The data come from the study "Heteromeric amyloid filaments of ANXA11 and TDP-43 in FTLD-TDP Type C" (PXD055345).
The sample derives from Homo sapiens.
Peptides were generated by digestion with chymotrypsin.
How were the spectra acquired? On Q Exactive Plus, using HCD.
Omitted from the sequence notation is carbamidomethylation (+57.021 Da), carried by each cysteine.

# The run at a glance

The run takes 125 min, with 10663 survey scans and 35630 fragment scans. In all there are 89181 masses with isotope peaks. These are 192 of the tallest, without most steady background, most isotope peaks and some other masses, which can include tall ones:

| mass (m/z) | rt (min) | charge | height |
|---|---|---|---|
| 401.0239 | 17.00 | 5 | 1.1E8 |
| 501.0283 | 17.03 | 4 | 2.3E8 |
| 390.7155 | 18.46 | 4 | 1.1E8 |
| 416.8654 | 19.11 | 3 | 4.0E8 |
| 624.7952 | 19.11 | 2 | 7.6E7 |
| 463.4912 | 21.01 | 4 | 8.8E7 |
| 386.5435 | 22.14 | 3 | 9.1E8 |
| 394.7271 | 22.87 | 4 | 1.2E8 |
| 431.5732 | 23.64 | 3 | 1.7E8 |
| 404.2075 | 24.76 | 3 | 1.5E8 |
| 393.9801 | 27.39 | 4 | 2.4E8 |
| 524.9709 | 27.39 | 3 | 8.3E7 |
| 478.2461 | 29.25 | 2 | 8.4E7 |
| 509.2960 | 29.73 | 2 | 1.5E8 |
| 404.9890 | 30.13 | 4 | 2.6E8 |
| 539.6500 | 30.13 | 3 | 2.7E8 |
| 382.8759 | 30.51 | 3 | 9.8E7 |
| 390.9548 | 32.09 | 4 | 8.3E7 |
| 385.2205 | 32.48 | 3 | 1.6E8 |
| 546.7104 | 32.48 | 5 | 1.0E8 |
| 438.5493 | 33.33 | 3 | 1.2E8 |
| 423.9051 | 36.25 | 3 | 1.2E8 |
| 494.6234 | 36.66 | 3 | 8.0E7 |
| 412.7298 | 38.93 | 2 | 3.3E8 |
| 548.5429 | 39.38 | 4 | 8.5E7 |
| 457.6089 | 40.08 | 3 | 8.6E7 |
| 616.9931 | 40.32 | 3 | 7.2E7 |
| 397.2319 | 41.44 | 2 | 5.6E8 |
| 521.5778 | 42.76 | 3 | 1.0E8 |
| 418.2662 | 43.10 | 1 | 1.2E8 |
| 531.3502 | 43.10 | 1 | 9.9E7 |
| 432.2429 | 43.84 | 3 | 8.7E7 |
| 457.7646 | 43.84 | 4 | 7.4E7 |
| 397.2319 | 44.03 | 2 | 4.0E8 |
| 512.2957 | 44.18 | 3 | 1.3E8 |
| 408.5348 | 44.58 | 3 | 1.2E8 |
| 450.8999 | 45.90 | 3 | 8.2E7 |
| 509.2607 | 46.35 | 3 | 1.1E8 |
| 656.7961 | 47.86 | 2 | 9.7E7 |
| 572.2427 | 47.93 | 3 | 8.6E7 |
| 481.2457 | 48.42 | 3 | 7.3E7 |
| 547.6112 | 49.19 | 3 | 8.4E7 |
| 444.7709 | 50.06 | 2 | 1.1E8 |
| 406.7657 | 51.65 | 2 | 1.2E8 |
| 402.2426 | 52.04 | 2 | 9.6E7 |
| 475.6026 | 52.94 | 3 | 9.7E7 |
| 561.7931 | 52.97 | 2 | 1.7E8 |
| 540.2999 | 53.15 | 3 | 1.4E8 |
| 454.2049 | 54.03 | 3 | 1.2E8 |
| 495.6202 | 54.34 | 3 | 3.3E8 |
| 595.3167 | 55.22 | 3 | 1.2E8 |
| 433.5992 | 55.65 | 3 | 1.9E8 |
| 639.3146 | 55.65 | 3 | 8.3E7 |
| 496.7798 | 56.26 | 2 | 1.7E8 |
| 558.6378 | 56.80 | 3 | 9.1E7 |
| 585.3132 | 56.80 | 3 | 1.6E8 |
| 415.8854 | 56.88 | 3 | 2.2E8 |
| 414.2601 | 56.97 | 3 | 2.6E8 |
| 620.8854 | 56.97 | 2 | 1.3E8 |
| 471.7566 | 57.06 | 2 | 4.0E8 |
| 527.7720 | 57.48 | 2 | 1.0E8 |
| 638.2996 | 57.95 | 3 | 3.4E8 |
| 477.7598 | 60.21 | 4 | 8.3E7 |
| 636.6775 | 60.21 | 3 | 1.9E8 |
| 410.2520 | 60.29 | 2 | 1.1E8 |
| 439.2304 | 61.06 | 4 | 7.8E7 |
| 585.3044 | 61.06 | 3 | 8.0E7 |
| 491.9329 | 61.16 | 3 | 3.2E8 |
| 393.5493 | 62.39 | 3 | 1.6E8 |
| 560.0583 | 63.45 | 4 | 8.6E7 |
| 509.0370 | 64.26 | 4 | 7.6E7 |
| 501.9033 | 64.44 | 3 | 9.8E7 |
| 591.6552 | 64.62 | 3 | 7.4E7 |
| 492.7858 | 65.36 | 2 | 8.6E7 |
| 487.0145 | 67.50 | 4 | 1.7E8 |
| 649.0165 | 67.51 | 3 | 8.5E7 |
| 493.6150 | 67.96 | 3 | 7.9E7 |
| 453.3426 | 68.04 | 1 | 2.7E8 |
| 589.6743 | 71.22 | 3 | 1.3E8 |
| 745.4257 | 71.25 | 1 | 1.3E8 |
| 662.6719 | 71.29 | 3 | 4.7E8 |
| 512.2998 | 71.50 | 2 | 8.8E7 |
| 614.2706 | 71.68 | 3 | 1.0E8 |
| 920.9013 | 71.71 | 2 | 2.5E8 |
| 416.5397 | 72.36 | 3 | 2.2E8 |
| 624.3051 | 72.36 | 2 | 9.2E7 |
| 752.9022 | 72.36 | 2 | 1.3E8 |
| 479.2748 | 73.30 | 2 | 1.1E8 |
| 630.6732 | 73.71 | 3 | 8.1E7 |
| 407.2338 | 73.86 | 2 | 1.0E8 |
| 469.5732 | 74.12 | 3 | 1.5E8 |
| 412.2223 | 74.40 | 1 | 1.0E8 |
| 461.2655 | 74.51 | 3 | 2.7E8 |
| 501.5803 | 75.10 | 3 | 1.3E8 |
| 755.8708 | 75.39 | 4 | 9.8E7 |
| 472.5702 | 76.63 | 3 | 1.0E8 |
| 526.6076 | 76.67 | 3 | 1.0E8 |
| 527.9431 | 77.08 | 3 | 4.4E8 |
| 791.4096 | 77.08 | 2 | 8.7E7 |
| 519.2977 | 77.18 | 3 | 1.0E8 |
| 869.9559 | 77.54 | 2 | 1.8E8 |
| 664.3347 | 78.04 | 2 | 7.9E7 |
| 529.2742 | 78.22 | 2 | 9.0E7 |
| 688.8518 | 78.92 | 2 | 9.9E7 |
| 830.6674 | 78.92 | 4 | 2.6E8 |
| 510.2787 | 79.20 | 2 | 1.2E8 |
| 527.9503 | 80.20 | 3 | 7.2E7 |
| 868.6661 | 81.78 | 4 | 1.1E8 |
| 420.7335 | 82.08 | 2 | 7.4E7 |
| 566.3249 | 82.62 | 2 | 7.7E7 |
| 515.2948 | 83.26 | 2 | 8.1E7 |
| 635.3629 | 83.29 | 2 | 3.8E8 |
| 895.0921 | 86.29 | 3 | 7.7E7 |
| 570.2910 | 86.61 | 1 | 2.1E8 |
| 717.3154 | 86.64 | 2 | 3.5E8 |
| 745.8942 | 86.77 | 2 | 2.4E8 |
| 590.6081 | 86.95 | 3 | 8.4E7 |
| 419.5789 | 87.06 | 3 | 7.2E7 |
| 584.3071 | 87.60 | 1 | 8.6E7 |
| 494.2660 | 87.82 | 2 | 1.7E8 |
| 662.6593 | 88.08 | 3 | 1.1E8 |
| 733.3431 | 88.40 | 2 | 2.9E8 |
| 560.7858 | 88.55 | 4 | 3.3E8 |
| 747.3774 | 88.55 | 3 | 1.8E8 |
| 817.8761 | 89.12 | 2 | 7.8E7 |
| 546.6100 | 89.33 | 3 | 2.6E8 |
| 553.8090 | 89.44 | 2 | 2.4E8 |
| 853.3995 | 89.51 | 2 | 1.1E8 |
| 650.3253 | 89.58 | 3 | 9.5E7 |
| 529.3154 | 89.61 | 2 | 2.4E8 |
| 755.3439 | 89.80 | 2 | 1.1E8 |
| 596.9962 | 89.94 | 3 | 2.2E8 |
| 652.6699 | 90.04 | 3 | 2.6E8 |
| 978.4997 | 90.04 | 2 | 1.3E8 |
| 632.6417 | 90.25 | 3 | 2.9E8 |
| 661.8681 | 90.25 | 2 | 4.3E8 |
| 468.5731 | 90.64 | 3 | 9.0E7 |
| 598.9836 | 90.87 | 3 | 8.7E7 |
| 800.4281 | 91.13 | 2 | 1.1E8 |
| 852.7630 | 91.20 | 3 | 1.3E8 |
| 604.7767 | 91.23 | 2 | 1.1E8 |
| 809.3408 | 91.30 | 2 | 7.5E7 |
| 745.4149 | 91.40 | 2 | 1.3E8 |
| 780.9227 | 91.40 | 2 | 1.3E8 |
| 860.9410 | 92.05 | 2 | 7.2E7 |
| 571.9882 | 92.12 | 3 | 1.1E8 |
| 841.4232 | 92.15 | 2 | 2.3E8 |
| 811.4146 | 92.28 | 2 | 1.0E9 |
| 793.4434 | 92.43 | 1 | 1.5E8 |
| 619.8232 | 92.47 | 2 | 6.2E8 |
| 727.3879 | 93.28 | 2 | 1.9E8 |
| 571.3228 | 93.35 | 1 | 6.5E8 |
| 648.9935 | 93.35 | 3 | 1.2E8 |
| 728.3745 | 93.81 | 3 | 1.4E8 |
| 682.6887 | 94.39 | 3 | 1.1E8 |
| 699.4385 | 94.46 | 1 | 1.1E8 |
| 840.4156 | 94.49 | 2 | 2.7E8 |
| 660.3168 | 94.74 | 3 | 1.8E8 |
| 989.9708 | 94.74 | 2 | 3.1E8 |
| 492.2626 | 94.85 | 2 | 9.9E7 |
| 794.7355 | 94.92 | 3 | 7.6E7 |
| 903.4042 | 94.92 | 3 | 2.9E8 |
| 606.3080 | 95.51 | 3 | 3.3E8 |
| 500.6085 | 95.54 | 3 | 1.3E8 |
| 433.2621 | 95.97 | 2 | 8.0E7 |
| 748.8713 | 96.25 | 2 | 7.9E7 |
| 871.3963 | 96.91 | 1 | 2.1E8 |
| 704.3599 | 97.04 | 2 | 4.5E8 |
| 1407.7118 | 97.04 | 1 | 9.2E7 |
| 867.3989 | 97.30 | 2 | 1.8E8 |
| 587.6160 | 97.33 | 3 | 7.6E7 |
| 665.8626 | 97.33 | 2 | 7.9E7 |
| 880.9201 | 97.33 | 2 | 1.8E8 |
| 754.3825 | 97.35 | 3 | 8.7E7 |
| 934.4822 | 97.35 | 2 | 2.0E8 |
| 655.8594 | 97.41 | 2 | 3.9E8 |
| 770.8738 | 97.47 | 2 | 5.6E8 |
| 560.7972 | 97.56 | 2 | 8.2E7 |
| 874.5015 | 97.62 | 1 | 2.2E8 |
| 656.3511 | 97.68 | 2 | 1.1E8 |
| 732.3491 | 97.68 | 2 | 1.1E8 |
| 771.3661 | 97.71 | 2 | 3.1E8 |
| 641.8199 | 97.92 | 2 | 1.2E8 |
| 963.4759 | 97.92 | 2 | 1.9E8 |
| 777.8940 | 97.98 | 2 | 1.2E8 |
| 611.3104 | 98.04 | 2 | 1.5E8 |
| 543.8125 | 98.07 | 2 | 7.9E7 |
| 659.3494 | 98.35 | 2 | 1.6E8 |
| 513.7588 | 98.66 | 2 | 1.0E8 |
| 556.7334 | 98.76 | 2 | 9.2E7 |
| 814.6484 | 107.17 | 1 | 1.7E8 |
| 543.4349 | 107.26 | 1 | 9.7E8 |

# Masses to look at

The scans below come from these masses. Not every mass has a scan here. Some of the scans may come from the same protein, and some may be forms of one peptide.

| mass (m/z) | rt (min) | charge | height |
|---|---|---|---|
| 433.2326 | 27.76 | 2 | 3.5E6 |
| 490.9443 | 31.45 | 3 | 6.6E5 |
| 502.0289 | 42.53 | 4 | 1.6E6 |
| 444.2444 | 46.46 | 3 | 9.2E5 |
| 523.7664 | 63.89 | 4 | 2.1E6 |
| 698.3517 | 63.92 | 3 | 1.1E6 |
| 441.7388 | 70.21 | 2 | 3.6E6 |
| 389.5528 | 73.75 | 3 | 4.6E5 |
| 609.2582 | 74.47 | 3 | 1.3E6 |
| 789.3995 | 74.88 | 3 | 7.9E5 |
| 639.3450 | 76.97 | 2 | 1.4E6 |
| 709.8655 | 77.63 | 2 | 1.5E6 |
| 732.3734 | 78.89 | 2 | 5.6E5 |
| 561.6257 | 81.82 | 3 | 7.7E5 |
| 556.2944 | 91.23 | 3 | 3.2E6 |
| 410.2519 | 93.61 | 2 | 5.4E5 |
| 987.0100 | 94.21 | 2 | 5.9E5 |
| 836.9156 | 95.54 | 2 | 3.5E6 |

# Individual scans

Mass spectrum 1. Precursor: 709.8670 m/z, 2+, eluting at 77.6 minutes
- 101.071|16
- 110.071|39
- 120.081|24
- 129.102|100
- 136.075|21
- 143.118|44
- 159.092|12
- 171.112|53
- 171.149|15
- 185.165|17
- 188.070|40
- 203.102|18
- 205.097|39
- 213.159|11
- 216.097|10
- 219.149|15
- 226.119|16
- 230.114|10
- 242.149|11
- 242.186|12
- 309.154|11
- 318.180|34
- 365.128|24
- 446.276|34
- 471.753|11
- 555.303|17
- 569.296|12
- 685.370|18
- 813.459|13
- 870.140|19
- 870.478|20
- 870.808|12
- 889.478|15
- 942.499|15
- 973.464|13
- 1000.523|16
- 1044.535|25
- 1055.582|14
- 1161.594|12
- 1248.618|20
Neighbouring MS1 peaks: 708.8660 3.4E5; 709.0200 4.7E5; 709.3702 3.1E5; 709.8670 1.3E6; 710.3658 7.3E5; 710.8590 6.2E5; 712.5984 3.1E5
Ion assignments: {"205.10": "y1 +W", "318.18": "y2 +L", "446.28": "y3 +K", "889.48": "y7", "1161.59": "y10 +GSQ", "1248.62": "y11 +S", "171.11": "b2 +VA", "973.46": "b10", "143.12": "a2", "216.10": "int(ASG)", "101.07": "imm Q", "159.09": "imm W"}
Candidates, best first: {"VASGSQDTNIKLW": "99%"}
Protein: Katanin p80 WD40 repeat-containing subunit B1 (KATNB1, Q9BVA0)

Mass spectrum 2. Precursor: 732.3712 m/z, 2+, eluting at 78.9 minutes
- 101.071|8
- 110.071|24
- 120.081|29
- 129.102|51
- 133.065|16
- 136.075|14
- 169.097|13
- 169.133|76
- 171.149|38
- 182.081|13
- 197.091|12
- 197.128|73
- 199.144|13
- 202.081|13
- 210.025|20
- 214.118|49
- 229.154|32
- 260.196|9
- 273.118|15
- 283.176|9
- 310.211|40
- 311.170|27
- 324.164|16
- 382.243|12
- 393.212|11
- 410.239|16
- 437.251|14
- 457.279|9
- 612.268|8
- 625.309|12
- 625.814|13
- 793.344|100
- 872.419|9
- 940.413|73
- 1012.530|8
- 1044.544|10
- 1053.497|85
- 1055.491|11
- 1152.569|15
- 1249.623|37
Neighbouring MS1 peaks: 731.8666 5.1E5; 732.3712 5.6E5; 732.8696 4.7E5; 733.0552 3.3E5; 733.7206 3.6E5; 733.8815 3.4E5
Ion assignments: {"182.08": "y1 +Y", "793.34": "y6", "940.41": "y7 +F", "1053.50": "y8 +L", "1152.57": "y9 +V", "1249.62": "y10 +P", "625.31": "y10++", "214.12": "b2 +VN", "311.17": "b3 +P", "410.24": "b4 +V", "197.09": "b2-NH3", "393.21": "b4-NH3", "283.18": "a3", "382.24": "a4", "169.13": "int(PV-CO)", "197.13": "int(PV)", "310.21": "int(PVL)", "457.28": "int(PVLF)", "612.27": "int(PNRED)", "120.08": "imm F", "136.08": "imm Y", "625.81": "y10++ isotope"}
Candidates, best first: {"VNPVLFPNREDY selected as M+1": "99%"}
Protein: Transmembrane protein 70, mitochondrial (TMEM70, Q9BUB7)

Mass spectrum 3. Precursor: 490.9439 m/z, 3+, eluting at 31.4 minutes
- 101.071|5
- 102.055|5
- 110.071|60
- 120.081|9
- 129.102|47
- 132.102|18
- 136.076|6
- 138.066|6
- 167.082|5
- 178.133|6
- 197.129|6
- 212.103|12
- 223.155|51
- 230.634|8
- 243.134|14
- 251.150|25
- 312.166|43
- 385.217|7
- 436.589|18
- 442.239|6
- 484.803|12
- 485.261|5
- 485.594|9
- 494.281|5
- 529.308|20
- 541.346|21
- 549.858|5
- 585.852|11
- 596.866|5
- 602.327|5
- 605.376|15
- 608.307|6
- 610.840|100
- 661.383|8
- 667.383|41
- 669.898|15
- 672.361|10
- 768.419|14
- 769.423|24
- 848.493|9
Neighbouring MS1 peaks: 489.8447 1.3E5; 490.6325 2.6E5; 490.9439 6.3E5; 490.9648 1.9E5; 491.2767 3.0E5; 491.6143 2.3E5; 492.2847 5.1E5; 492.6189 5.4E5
Ion assignments: {"494.28": "y3 +RRY", "312.17": "y4++ +E", "610.84": "y10++", "667.38": "y11++ +I", "251.15": "b2 +HI", "848.49": "b8", "602.33": "y10-NH3++", "223.16": "a2", "102.06": "imm E", "110.07": "imm H", "136.08": "imm Y"}
Candidates, best first: {"HIGVKVVDERRY": "90%"}
Protein: Inositol polyphosphate 5-phosphatase OCRL (OCRL, Q01968)

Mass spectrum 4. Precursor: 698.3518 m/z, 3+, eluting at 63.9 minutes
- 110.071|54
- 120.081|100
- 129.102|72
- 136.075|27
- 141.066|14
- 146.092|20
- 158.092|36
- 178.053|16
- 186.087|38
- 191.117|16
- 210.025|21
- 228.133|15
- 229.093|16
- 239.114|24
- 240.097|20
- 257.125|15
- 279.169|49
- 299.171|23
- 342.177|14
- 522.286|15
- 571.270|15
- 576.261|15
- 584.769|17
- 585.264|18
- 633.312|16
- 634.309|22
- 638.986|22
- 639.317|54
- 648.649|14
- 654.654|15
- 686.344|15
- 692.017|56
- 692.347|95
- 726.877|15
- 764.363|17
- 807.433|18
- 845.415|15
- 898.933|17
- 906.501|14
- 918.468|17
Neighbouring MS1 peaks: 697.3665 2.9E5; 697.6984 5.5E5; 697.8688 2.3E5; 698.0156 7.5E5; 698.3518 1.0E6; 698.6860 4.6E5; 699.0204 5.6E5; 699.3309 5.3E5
Ion assignments: {"279.17": "y2 +FL", "807.43": "y7", "906.50": "y8 +V", "522.29": "y9++ +H", "918.47": "y16++", "257.13": "b2 +QQ", "764.36": "b13++", "239.11": "b2-H2O", "240.10": "b2-NH3", "584.77": "b10-H2O++", "585.26": "b10-NH3++", "634.31": "b11-H2O++", "898.93": "b16-NH3++", "692.02": "parent-H2O+++", "692.35": "parent-NH3+++", "228.13": "int(VQ)", "342.18": "int(VQN)", "110.07": "imm H", "120.08": "imm F"}
Candidates, best first: {"QQFKDSDLSHVQNKSAFL selected as M+1": "90%"}
Protein: Heterogeneous nuclear ribonucleoprotein Q (SYNCRIP, O60506)

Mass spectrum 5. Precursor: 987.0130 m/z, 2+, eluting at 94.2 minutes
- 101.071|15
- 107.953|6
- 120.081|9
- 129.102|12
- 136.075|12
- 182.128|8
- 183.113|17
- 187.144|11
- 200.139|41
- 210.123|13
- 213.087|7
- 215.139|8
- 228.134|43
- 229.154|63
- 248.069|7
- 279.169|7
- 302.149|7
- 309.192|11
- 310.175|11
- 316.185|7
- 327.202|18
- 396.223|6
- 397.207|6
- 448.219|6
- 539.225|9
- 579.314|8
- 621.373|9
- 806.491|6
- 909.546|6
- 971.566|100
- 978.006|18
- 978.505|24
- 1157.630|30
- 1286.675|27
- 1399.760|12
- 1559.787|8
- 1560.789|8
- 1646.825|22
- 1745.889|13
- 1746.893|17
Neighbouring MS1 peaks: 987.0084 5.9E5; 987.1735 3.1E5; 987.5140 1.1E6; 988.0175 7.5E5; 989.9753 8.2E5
Ion assignments: {"279.17": "y2 +LF", "621.37": "y5 +RSV", "971.57": "y9", "1157.63": "y11 +GE", "579.31": "y11++", "1286.68": "y12 +E", "1399.76": "y13 +I", "1559.79": "y14 +C", "1646.83": "y15 +S", "1745.89": "y16 +V", "228.13": "b2 +QV", "327.20": "b3 +V", "210.12": "b2-H2O", "309.19": "b3-H2O", "310.18": "b3-NH3", "396.22": "b4-H2O", "397.21": "b4-NH3", "101.07": "a1", "200.14": "a2", "978.01": "parent-H2O++", "978.51": "parent-NH3++", "248.07": "int(SC)", "120.08": "imm F", "1560.79": "y14 isotope", "1746.89": "y16 isotope"}
Candidates, best first: {"QVVSCIEGEPGPVRSVLF": "99%"}
Protein: Katanin p80 WD40 repeat-containing subunit B1 (KATNB1, Q9BVA0)

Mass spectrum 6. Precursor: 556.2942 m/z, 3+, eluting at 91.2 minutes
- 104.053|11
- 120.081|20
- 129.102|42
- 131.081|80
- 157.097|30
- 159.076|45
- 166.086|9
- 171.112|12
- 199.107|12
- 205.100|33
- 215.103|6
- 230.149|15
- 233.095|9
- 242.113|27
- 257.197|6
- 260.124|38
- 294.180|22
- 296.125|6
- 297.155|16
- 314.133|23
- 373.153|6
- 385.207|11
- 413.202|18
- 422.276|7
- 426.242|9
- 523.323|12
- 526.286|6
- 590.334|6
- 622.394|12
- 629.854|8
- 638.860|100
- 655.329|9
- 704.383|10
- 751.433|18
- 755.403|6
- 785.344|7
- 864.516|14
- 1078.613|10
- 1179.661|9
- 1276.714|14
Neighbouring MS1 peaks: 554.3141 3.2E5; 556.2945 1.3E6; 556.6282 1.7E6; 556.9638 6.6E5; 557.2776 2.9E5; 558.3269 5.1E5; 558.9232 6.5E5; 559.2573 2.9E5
Ion assignments: {"166.09": "y1 +F", "294.18": "y2 +K", "422.28": "y3 +K", "523.32": "y4 +T", "622.39": "y5 +V", "751.43": "y6 +E", "864.52": "y7 +L", "1078.61": "y9 +DV", "1179.66": "y10 +T", "590.33": "y10++", "1276.71": "y11 +P", "638.86": "y11++", "704.38": "y12++ +M", "159.08": "b2 +SA", "260.12": "b3 +T", "629.85": "y11-H2O++", "242.11": "b3-H2O", "373.15": "b4-H2O", "785.34": "b8-H2O", "131.08": "a2", "171.11": "int(PT-CO)", "199.11": "int(PT)", "205.10": "int(TM-CO)", "215.10": "int(DV)", "230.15": "int(TK)", "233.10": "int(TM)", "257.20": "int(KK)", "296.13": "int(PTD-H2O)", "314.13": "int(PTD)", "413.20": "int(PTDV)", "526.29": "int(PTDVL)", "655.33": "int(PTDVLE)", "104.05": "imm M", "120.08": "imm F"}
Candidates, best first: {"SATMPTDVLEVTKKF": "99%"}
Protein: Eukaryotic initiation factor 4A-II (EIF4A2, Q14240)

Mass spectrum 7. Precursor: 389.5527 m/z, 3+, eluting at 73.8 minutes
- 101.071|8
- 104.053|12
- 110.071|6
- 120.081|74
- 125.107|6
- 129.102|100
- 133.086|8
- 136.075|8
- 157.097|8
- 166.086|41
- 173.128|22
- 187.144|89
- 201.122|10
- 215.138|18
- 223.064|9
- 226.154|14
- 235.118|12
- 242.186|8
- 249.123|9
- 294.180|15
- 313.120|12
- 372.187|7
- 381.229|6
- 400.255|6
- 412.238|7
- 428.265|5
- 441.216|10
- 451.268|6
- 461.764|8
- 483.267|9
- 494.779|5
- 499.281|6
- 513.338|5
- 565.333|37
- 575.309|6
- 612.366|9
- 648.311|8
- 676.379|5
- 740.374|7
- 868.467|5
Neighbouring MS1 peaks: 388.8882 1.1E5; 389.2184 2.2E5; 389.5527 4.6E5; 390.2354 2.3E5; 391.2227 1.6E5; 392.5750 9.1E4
Ion assignments: {"166.09": "y1 +F", "313.12": "y2 +M[Oxidation]", "441.22": "y3 +K", "740.37": "y5 +WI", "868.47": "y6 +K", "483.27": "y7++ +P", "201.12": "b2 +LS", "249.12": "y2-CH4SO", "676.38": "y5-CH4SO", "451.27": "y7-CH4SO++", "173.13": "a2", "428.27": "int(KWI)", "104.05": "imm M", "120.08": "imm F"}
Candidates, best first: {"LSPKWIKM[Oxidation]F selected as M+1": "99%"}
Protein: Eukaryotic initiation factor 4A-II (EIF4A2, Q14240)

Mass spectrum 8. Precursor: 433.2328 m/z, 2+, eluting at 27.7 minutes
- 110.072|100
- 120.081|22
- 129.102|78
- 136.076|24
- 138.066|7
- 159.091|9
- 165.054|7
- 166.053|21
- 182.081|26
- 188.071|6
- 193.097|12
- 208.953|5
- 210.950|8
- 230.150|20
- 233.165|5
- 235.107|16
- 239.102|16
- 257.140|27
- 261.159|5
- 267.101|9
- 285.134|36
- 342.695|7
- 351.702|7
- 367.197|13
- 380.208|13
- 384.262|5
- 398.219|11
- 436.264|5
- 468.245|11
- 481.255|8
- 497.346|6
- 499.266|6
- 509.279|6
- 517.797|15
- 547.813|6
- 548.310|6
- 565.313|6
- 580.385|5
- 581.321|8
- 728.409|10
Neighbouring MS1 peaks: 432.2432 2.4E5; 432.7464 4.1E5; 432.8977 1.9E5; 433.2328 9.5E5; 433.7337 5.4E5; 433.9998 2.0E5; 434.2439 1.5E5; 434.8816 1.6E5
Ion assignments: {"182.08": "y1 +Y", "239.10": "y2 +G", "367.20": "y3 +K", "468.25": "y4 +T", "285.13": "b2 +HF", "398.22": "b3 +I", "499.27": "b4 +T", "342.70": "b6++ +KG", "380.21": "b3-H2O", "481.26": "b4-H2O", "257.14": "a2", "230.15": "int(TK)", "233.17": "int(FI-CO)", "261.16": "int(FI)", "110.07": "imm H", "120.08": "imm F", "136.08": "imm Y"}
Candidates, best first: {"HFITKGY": "99%"}
Protein: Transmembrane protein 70, mitochondrial (TMEM70, Q9BUB7)

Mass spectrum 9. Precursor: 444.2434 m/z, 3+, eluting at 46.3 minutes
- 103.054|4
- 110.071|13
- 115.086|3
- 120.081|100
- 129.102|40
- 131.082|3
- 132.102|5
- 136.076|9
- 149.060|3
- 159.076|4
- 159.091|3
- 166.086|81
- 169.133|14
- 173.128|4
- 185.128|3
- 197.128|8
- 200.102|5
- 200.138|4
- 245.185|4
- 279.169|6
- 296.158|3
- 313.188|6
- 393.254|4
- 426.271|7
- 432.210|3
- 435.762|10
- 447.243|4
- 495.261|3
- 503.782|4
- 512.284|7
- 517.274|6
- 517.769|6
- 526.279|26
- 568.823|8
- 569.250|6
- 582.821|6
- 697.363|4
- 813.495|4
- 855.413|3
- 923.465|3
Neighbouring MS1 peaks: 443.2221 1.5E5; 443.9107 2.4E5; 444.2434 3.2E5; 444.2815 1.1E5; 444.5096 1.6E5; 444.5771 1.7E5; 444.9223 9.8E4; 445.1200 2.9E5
Ion assignments: {"166.09": "y1 +F", "279.17": "y2 +L", "432.21": "b4", "697.36": "b6 +HK", "447.24": "b8++ +PV", "526.28": "b10++ +SA", "582.82": "b11++ +L", "517.27": "b10-H2O++", "517.77": "b10-NH3++", "131.08": "int(SA-CO)", "159.08": "int(SA)", "169.13": "int(PV-CO)", "185.13": "int(AL)", "197.13": "int(PV)", "110.07": "imm H", "120.08": "imm F"}
Candidates, best first: {"KTSDHKPVSALF selected as M+1": "90%"}
Protein: Inositol polyphosphate 5-phosphatase OCRL (OCRL, Q01968)

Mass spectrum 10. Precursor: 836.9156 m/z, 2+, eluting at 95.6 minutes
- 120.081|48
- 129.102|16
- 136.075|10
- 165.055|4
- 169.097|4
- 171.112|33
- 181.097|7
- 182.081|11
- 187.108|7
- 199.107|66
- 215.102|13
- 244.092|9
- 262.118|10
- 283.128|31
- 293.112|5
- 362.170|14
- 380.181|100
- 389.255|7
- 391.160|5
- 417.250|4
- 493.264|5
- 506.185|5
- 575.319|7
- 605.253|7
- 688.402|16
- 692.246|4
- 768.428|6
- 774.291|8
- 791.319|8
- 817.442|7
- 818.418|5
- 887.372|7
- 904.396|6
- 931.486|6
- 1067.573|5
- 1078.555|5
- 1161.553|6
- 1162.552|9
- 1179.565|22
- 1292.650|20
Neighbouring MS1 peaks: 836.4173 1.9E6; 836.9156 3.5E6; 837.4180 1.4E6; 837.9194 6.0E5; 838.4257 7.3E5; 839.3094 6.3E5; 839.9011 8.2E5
Ion assignments: {"182.08": "y1 +Y", "283.13": "y2 +T", "380.18": "y3 +P", "493.26": "y4 +I", "768.43": "y6 +KF", "1067.57": "y9 +GEI", "215.10": "b2 +VD", "362.17": "b3 +F", "605.25": "b5 +NE", "791.32": "b7 +GE", "904.40": "b8 +I", "1179.57": "b10 +KF", "1292.65": "b11 +I", "774.29": "b7-NH3", "887.37": "b8-NH3", "1161.55": "b10-H2O", "187.11": "a2", "171.11": "int(PT-CO)", "181.10": "int(PT-H2O)", "199.11": "int(PT)", "244.09": "int(NE)", "262.12": "int(FN)", "389.26": "int(IKF)", "391.16": "int(FNE)", "506.19": "int(DFNE)", "120.08": "imm F", "136.08": "imm Y", "1162.55": "b10-H2O isotope"}
Candidates, best first: {"VDFNEGEIKFIPTY selected as M+1": "99%"}
Protein: Inositol polyphosphate 5-phosphatase OCRL (OCRL, Q01968)

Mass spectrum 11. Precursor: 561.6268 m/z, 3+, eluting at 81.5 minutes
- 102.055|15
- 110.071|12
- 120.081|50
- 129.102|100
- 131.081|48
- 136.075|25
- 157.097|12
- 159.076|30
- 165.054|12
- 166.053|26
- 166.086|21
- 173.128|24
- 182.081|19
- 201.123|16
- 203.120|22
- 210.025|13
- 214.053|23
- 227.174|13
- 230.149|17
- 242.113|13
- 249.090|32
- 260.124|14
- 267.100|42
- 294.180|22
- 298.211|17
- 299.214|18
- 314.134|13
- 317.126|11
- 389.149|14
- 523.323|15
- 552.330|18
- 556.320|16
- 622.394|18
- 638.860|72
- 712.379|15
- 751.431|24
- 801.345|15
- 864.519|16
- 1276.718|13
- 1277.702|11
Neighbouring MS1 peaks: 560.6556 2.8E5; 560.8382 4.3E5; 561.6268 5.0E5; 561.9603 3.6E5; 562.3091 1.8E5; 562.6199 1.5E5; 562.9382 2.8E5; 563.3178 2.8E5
Relative to scan 6, the neutral mass is about 16.00 Da heavier. The peaks in common include scan 6's y1, y2, y4, y5, y6, y7, y11 and y11++. Shifted by that mass, divided by the ion's charge: scan 6's y12++ to 712.38.
Ion assignments: {"166.09": "y1 +F", "294.18": "y2 +K", "523.32": "y4 +TK", "622.39": "y5 +V", "751.43": "y6 +E", "864.52": "y7 +L", "1276.72": "y11", "638.86": "y11++", "712.38": "y12++ +M[Oxidation]", "159.08": "b2 +SA", "260.12": "b3 +T", "242.11": "b3-H2O", "389.15": "b4-H2O", "801.35": "b8-H2O", "131.08": "a2", "173.13": "int(VT-CO)", "201.12": "int(VT)", "230.15": "int(TK)", "249.09": "int(TM[Oxidation])", "314.13": "int(PTD)", "102.06": "imm E", "120.08": "imm F"}
Candidates, best first: {"SATM[Oxidation]PTDVLEVTKKF": "99%"}
Protein: Eukaryotic initiation factor 4A-II (EIF4A2, Q14240)

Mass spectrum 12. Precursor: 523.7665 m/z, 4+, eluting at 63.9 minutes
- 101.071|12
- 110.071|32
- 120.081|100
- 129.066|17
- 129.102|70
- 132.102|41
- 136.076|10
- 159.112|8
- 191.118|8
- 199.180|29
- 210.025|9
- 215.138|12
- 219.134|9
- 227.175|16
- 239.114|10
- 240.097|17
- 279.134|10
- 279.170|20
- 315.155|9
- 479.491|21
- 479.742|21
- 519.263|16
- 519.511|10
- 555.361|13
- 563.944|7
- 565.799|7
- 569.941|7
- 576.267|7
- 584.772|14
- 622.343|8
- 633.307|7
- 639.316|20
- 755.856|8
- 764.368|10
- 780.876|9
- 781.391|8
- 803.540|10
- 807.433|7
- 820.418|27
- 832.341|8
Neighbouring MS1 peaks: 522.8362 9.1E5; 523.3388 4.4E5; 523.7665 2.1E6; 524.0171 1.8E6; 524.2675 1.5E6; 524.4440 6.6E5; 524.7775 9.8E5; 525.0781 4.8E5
Ion assignments: {"132.10": "y1 +L", "279.17": "y2 +F", "807.43": "y7", "565.80": "y10++ +SHV", "622.34": "y11++ +L", "780.88": "y14++ +DSD", "764.37": "b13++", "239.11": "b2-H2O", "240.10": "b2-NH3", "315.16": "b5-H2O++", "832.34": "b7-NH3", "584.77": "b10-H2O++", "755.86": "b13-NH3++", "101.07": "a1", "519.26": "parent-H2O++++", "519.51": "parent-NH3++++", "110.07": "imm H", "120.08": "imm F"}
Candidates, best first: {"QQFKDSDLSHVQNKSAFL": "90%"}
Protein: Heterogeneous nuclear ribonucleoprotein Q (SYNCRIP, O60506)

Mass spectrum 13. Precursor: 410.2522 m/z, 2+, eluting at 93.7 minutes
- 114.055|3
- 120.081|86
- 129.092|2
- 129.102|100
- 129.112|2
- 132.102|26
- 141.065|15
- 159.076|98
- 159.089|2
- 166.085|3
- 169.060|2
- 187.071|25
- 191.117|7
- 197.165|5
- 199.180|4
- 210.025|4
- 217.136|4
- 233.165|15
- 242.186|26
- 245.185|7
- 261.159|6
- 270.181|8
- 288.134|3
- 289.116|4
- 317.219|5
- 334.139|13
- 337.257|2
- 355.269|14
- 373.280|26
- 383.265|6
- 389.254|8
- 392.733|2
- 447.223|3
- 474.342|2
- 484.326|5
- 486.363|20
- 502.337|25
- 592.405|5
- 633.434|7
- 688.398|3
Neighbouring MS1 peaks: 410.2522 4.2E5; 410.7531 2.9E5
Ion assignments: {"132.10": "y1 +L", "245.19": "y2 +I", "373.28": "y3 +K", "486.36": "y4 +I", "633.43": "y5 +F", "317.22": "y5++", "187.07": "b2 +DA", "334.14": "b3 +F", "447.22": "b4 +I", "688.40": "b6 +KI", "355.27": "y3-H2O", "169.06": "b2-H2O", "159.08": "a2", "233.17": "int(FI-CO)", "242.19": "int(IK)", "261.16": "int(FI)", "389.25": "int(FIK)", "502.34": "int(FIKI)", "120.08": "imm F"}
Candidates, best first: {"DAFIKIL": "99%"}
Protein: Solute carrier family 25 member 44 (SLC25A44, Q96H78)

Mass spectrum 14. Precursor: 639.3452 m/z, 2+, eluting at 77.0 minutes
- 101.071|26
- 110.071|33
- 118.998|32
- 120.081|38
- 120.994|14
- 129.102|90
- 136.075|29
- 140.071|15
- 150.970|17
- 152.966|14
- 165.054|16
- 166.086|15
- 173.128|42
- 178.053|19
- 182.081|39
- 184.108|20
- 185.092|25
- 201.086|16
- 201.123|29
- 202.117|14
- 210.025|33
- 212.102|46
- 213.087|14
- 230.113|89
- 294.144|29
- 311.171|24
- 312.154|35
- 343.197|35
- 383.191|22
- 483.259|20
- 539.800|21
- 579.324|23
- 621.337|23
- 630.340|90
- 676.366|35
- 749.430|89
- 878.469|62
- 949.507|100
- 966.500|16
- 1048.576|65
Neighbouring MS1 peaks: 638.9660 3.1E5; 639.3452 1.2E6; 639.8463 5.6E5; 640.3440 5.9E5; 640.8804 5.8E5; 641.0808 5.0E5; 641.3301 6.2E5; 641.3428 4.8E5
Ion assignments: {"182.08": "y1 +Y", "579.32": "y4 +RQL", "749.43": "y6 +GL", "878.47": "y7 +E", "949.51": "y8 +A", "1048.58": "y9 +V", "230.11": "b2 +QT", "212.10": "b2-H2O", "213.09": "b2-NH3", "311.17": "b3-H2O", "312.15": "b3-NH3", "383.19": "b4-NH3", "966.50": "b9-NH3", "483.26": "b9-H2O++", "539.80": "b10-H2O++", "101.07": "a1", "202.12": "a2", "630.34": "parent-H2O++", "173.13": "int(TV-CO)", "201.09": "int(AE)", "201.12": "int(TV)", "136.08": "imm Y"}
Candidates, best first: {"QTVAEGLRQLY": "99%"}
Protein: EH domain-containing protein 1 (EHD1, Q9H4M9)

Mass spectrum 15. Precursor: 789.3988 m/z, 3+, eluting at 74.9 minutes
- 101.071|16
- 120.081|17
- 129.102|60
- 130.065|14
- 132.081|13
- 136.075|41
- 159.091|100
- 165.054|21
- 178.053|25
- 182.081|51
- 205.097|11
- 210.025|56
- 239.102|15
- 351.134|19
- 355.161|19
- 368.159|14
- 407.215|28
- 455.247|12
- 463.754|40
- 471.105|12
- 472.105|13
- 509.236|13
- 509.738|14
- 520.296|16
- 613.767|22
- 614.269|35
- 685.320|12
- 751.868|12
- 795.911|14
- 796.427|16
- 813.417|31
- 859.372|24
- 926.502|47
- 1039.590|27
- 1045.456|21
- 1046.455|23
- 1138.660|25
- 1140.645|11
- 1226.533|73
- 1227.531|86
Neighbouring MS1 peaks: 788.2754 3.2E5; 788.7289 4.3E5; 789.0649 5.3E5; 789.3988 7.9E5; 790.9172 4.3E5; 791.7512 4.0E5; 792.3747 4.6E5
Ion assignments: {"182.08": "y1 +Y", "368.16": "y2 +W", "1226.53": "y10", "613.77": "y10++", "813.42": "b8", "407.22": "b8++", "926.50": "b9 +L", "463.75": "b9++", "1039.59": "b10 +L", "520.30": "b10++", "1138.66": "b11 +V", "355.16": "int(PEQ)", "101.07": "imm Q", "136.08": "imm Y", "159.09": "imm W", "614.27": "y10++ isotope", "1227.53": "y10 isotope"}
Candidates, best first: {"AAQKAQSQLLVPEQKDSSSWY selected as M+2": "90%"}
Protein: Inositol polyphosphate 5-phosphatase OCRL (OCRL, Q01968)

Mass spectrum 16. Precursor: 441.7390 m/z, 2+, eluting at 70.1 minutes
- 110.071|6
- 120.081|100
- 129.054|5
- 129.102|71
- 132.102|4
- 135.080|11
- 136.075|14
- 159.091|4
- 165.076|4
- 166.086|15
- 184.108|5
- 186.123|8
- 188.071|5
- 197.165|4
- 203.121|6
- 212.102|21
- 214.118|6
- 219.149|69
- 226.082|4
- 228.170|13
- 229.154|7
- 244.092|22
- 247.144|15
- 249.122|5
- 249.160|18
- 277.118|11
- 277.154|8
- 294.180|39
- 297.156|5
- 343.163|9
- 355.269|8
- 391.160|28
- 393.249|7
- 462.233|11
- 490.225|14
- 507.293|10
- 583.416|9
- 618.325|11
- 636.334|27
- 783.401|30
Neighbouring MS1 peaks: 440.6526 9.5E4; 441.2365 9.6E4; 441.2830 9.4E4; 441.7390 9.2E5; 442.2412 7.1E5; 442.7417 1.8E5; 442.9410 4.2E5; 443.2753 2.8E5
Ion assignments: {"166.09": "y1 +F", "294.18": "y2 +K", "393.25": "y3 +V", "507.29": "y4 +N", "636.33": "y5 +E", "783.40": "y6 +F", "247.14": "b2 +VF", "490.23": "b4 +EN", "277.15": "y2-NH3", "618.33": "y5-H2O", "219.15": "a2", "462.23": "a4", "186.12": "int(NV-CO)", "214.12": "int(NV)", "226.08": "int(EN-H2O)", "228.17": "int(VK)", "244.09": "int(EN)", "249.12": "int(FE-CO)", "277.12": "int(FE)", "343.16": "int(ENV)", "391.16": "int(FEN)", "120.08": "imm F"}
Candidates, best first: {"VFENVKF": "99%"}
Protein: Inositol polyphosphate 5-phosphatase OCRL (OCRL, Q01968)

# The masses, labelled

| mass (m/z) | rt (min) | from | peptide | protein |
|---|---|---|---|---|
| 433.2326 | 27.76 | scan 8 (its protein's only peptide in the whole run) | HFITKGY | TMEM70 (rests on one peptide) |
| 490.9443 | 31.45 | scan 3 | HIGVKVVDERRY | OCRL |
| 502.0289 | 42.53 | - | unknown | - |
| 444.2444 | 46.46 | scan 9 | KTSDHKPVSALF selected as M+1 | OCRL |
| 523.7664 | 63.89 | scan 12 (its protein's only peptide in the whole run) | QQFKDSDLSHVQNKSAFL | SYNCRIP (rests on one peptide) |
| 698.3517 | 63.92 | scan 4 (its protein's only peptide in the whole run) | QQFKDSDLSHVQNKSAFL selected as M+1 | SYNCRIP (rests on one peptide) |
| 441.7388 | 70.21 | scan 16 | VFENVKF | OCRL |
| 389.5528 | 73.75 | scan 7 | LSPKWIKM[Oxidation]F selected as M+1 | EIF4A2 |
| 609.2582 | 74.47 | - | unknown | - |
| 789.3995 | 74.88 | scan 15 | AAQKAQSQLLVPEQKDSSSWY selected as M+2 | OCRL |
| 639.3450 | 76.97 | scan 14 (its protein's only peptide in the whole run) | QTVAEGLRQLY | EHD1 (rests on one peptide) |
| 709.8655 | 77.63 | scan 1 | VASGSQDTNIKLW | KATNB1 |
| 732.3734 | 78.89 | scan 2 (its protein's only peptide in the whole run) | VNPVLFPNREDY selected as M+1 | TMEM70 (rests on one peptide) |
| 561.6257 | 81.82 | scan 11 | SATM[Oxidation]PTDVLEVTKKF | EIF4A2 |
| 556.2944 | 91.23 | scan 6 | SATMPTDVLEVTKKF | EIF4A2 |
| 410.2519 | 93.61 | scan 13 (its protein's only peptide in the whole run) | DAFIKIL | SLC25A44 (rests on one peptide) |
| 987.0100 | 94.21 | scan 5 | QVVSCIEGEPGPVRSVLF | KATNB1 |
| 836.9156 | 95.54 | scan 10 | VDFNEGEIKFIPTY selected as M+1 | OCRL |

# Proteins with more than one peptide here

- Scans 1 and 5: 2 peptides of Katanin p80 WD40 repeat-containing subunit B1 (KATNB1, Q9BVA0). These scans cover residues 120-132 and 222-239 of its 655 residues.
- Scans 2 and 8: 2 peptides of Transmembrane protein 70, mitochondrial (TMEM70, Q9BUB7). These scans cover residues 160-166 and 221-232 of its 260 residues.
- Scans 3, 9, 10, 15 and 16: 5 peptides of Inositol polyphosphate 5-phosphatase OCRL (OCRL, Q01968). These scans cover residues 113-133, 464-477, 520-543 and 573-579 of its 901 residues.
- Scans 6, 7 and 11: 2 peptides of Eukaryotic initiation factor 4A-II (EIF4A2, Q14240). These scans cover residues 172-180 and 214-228 of its 407 residues.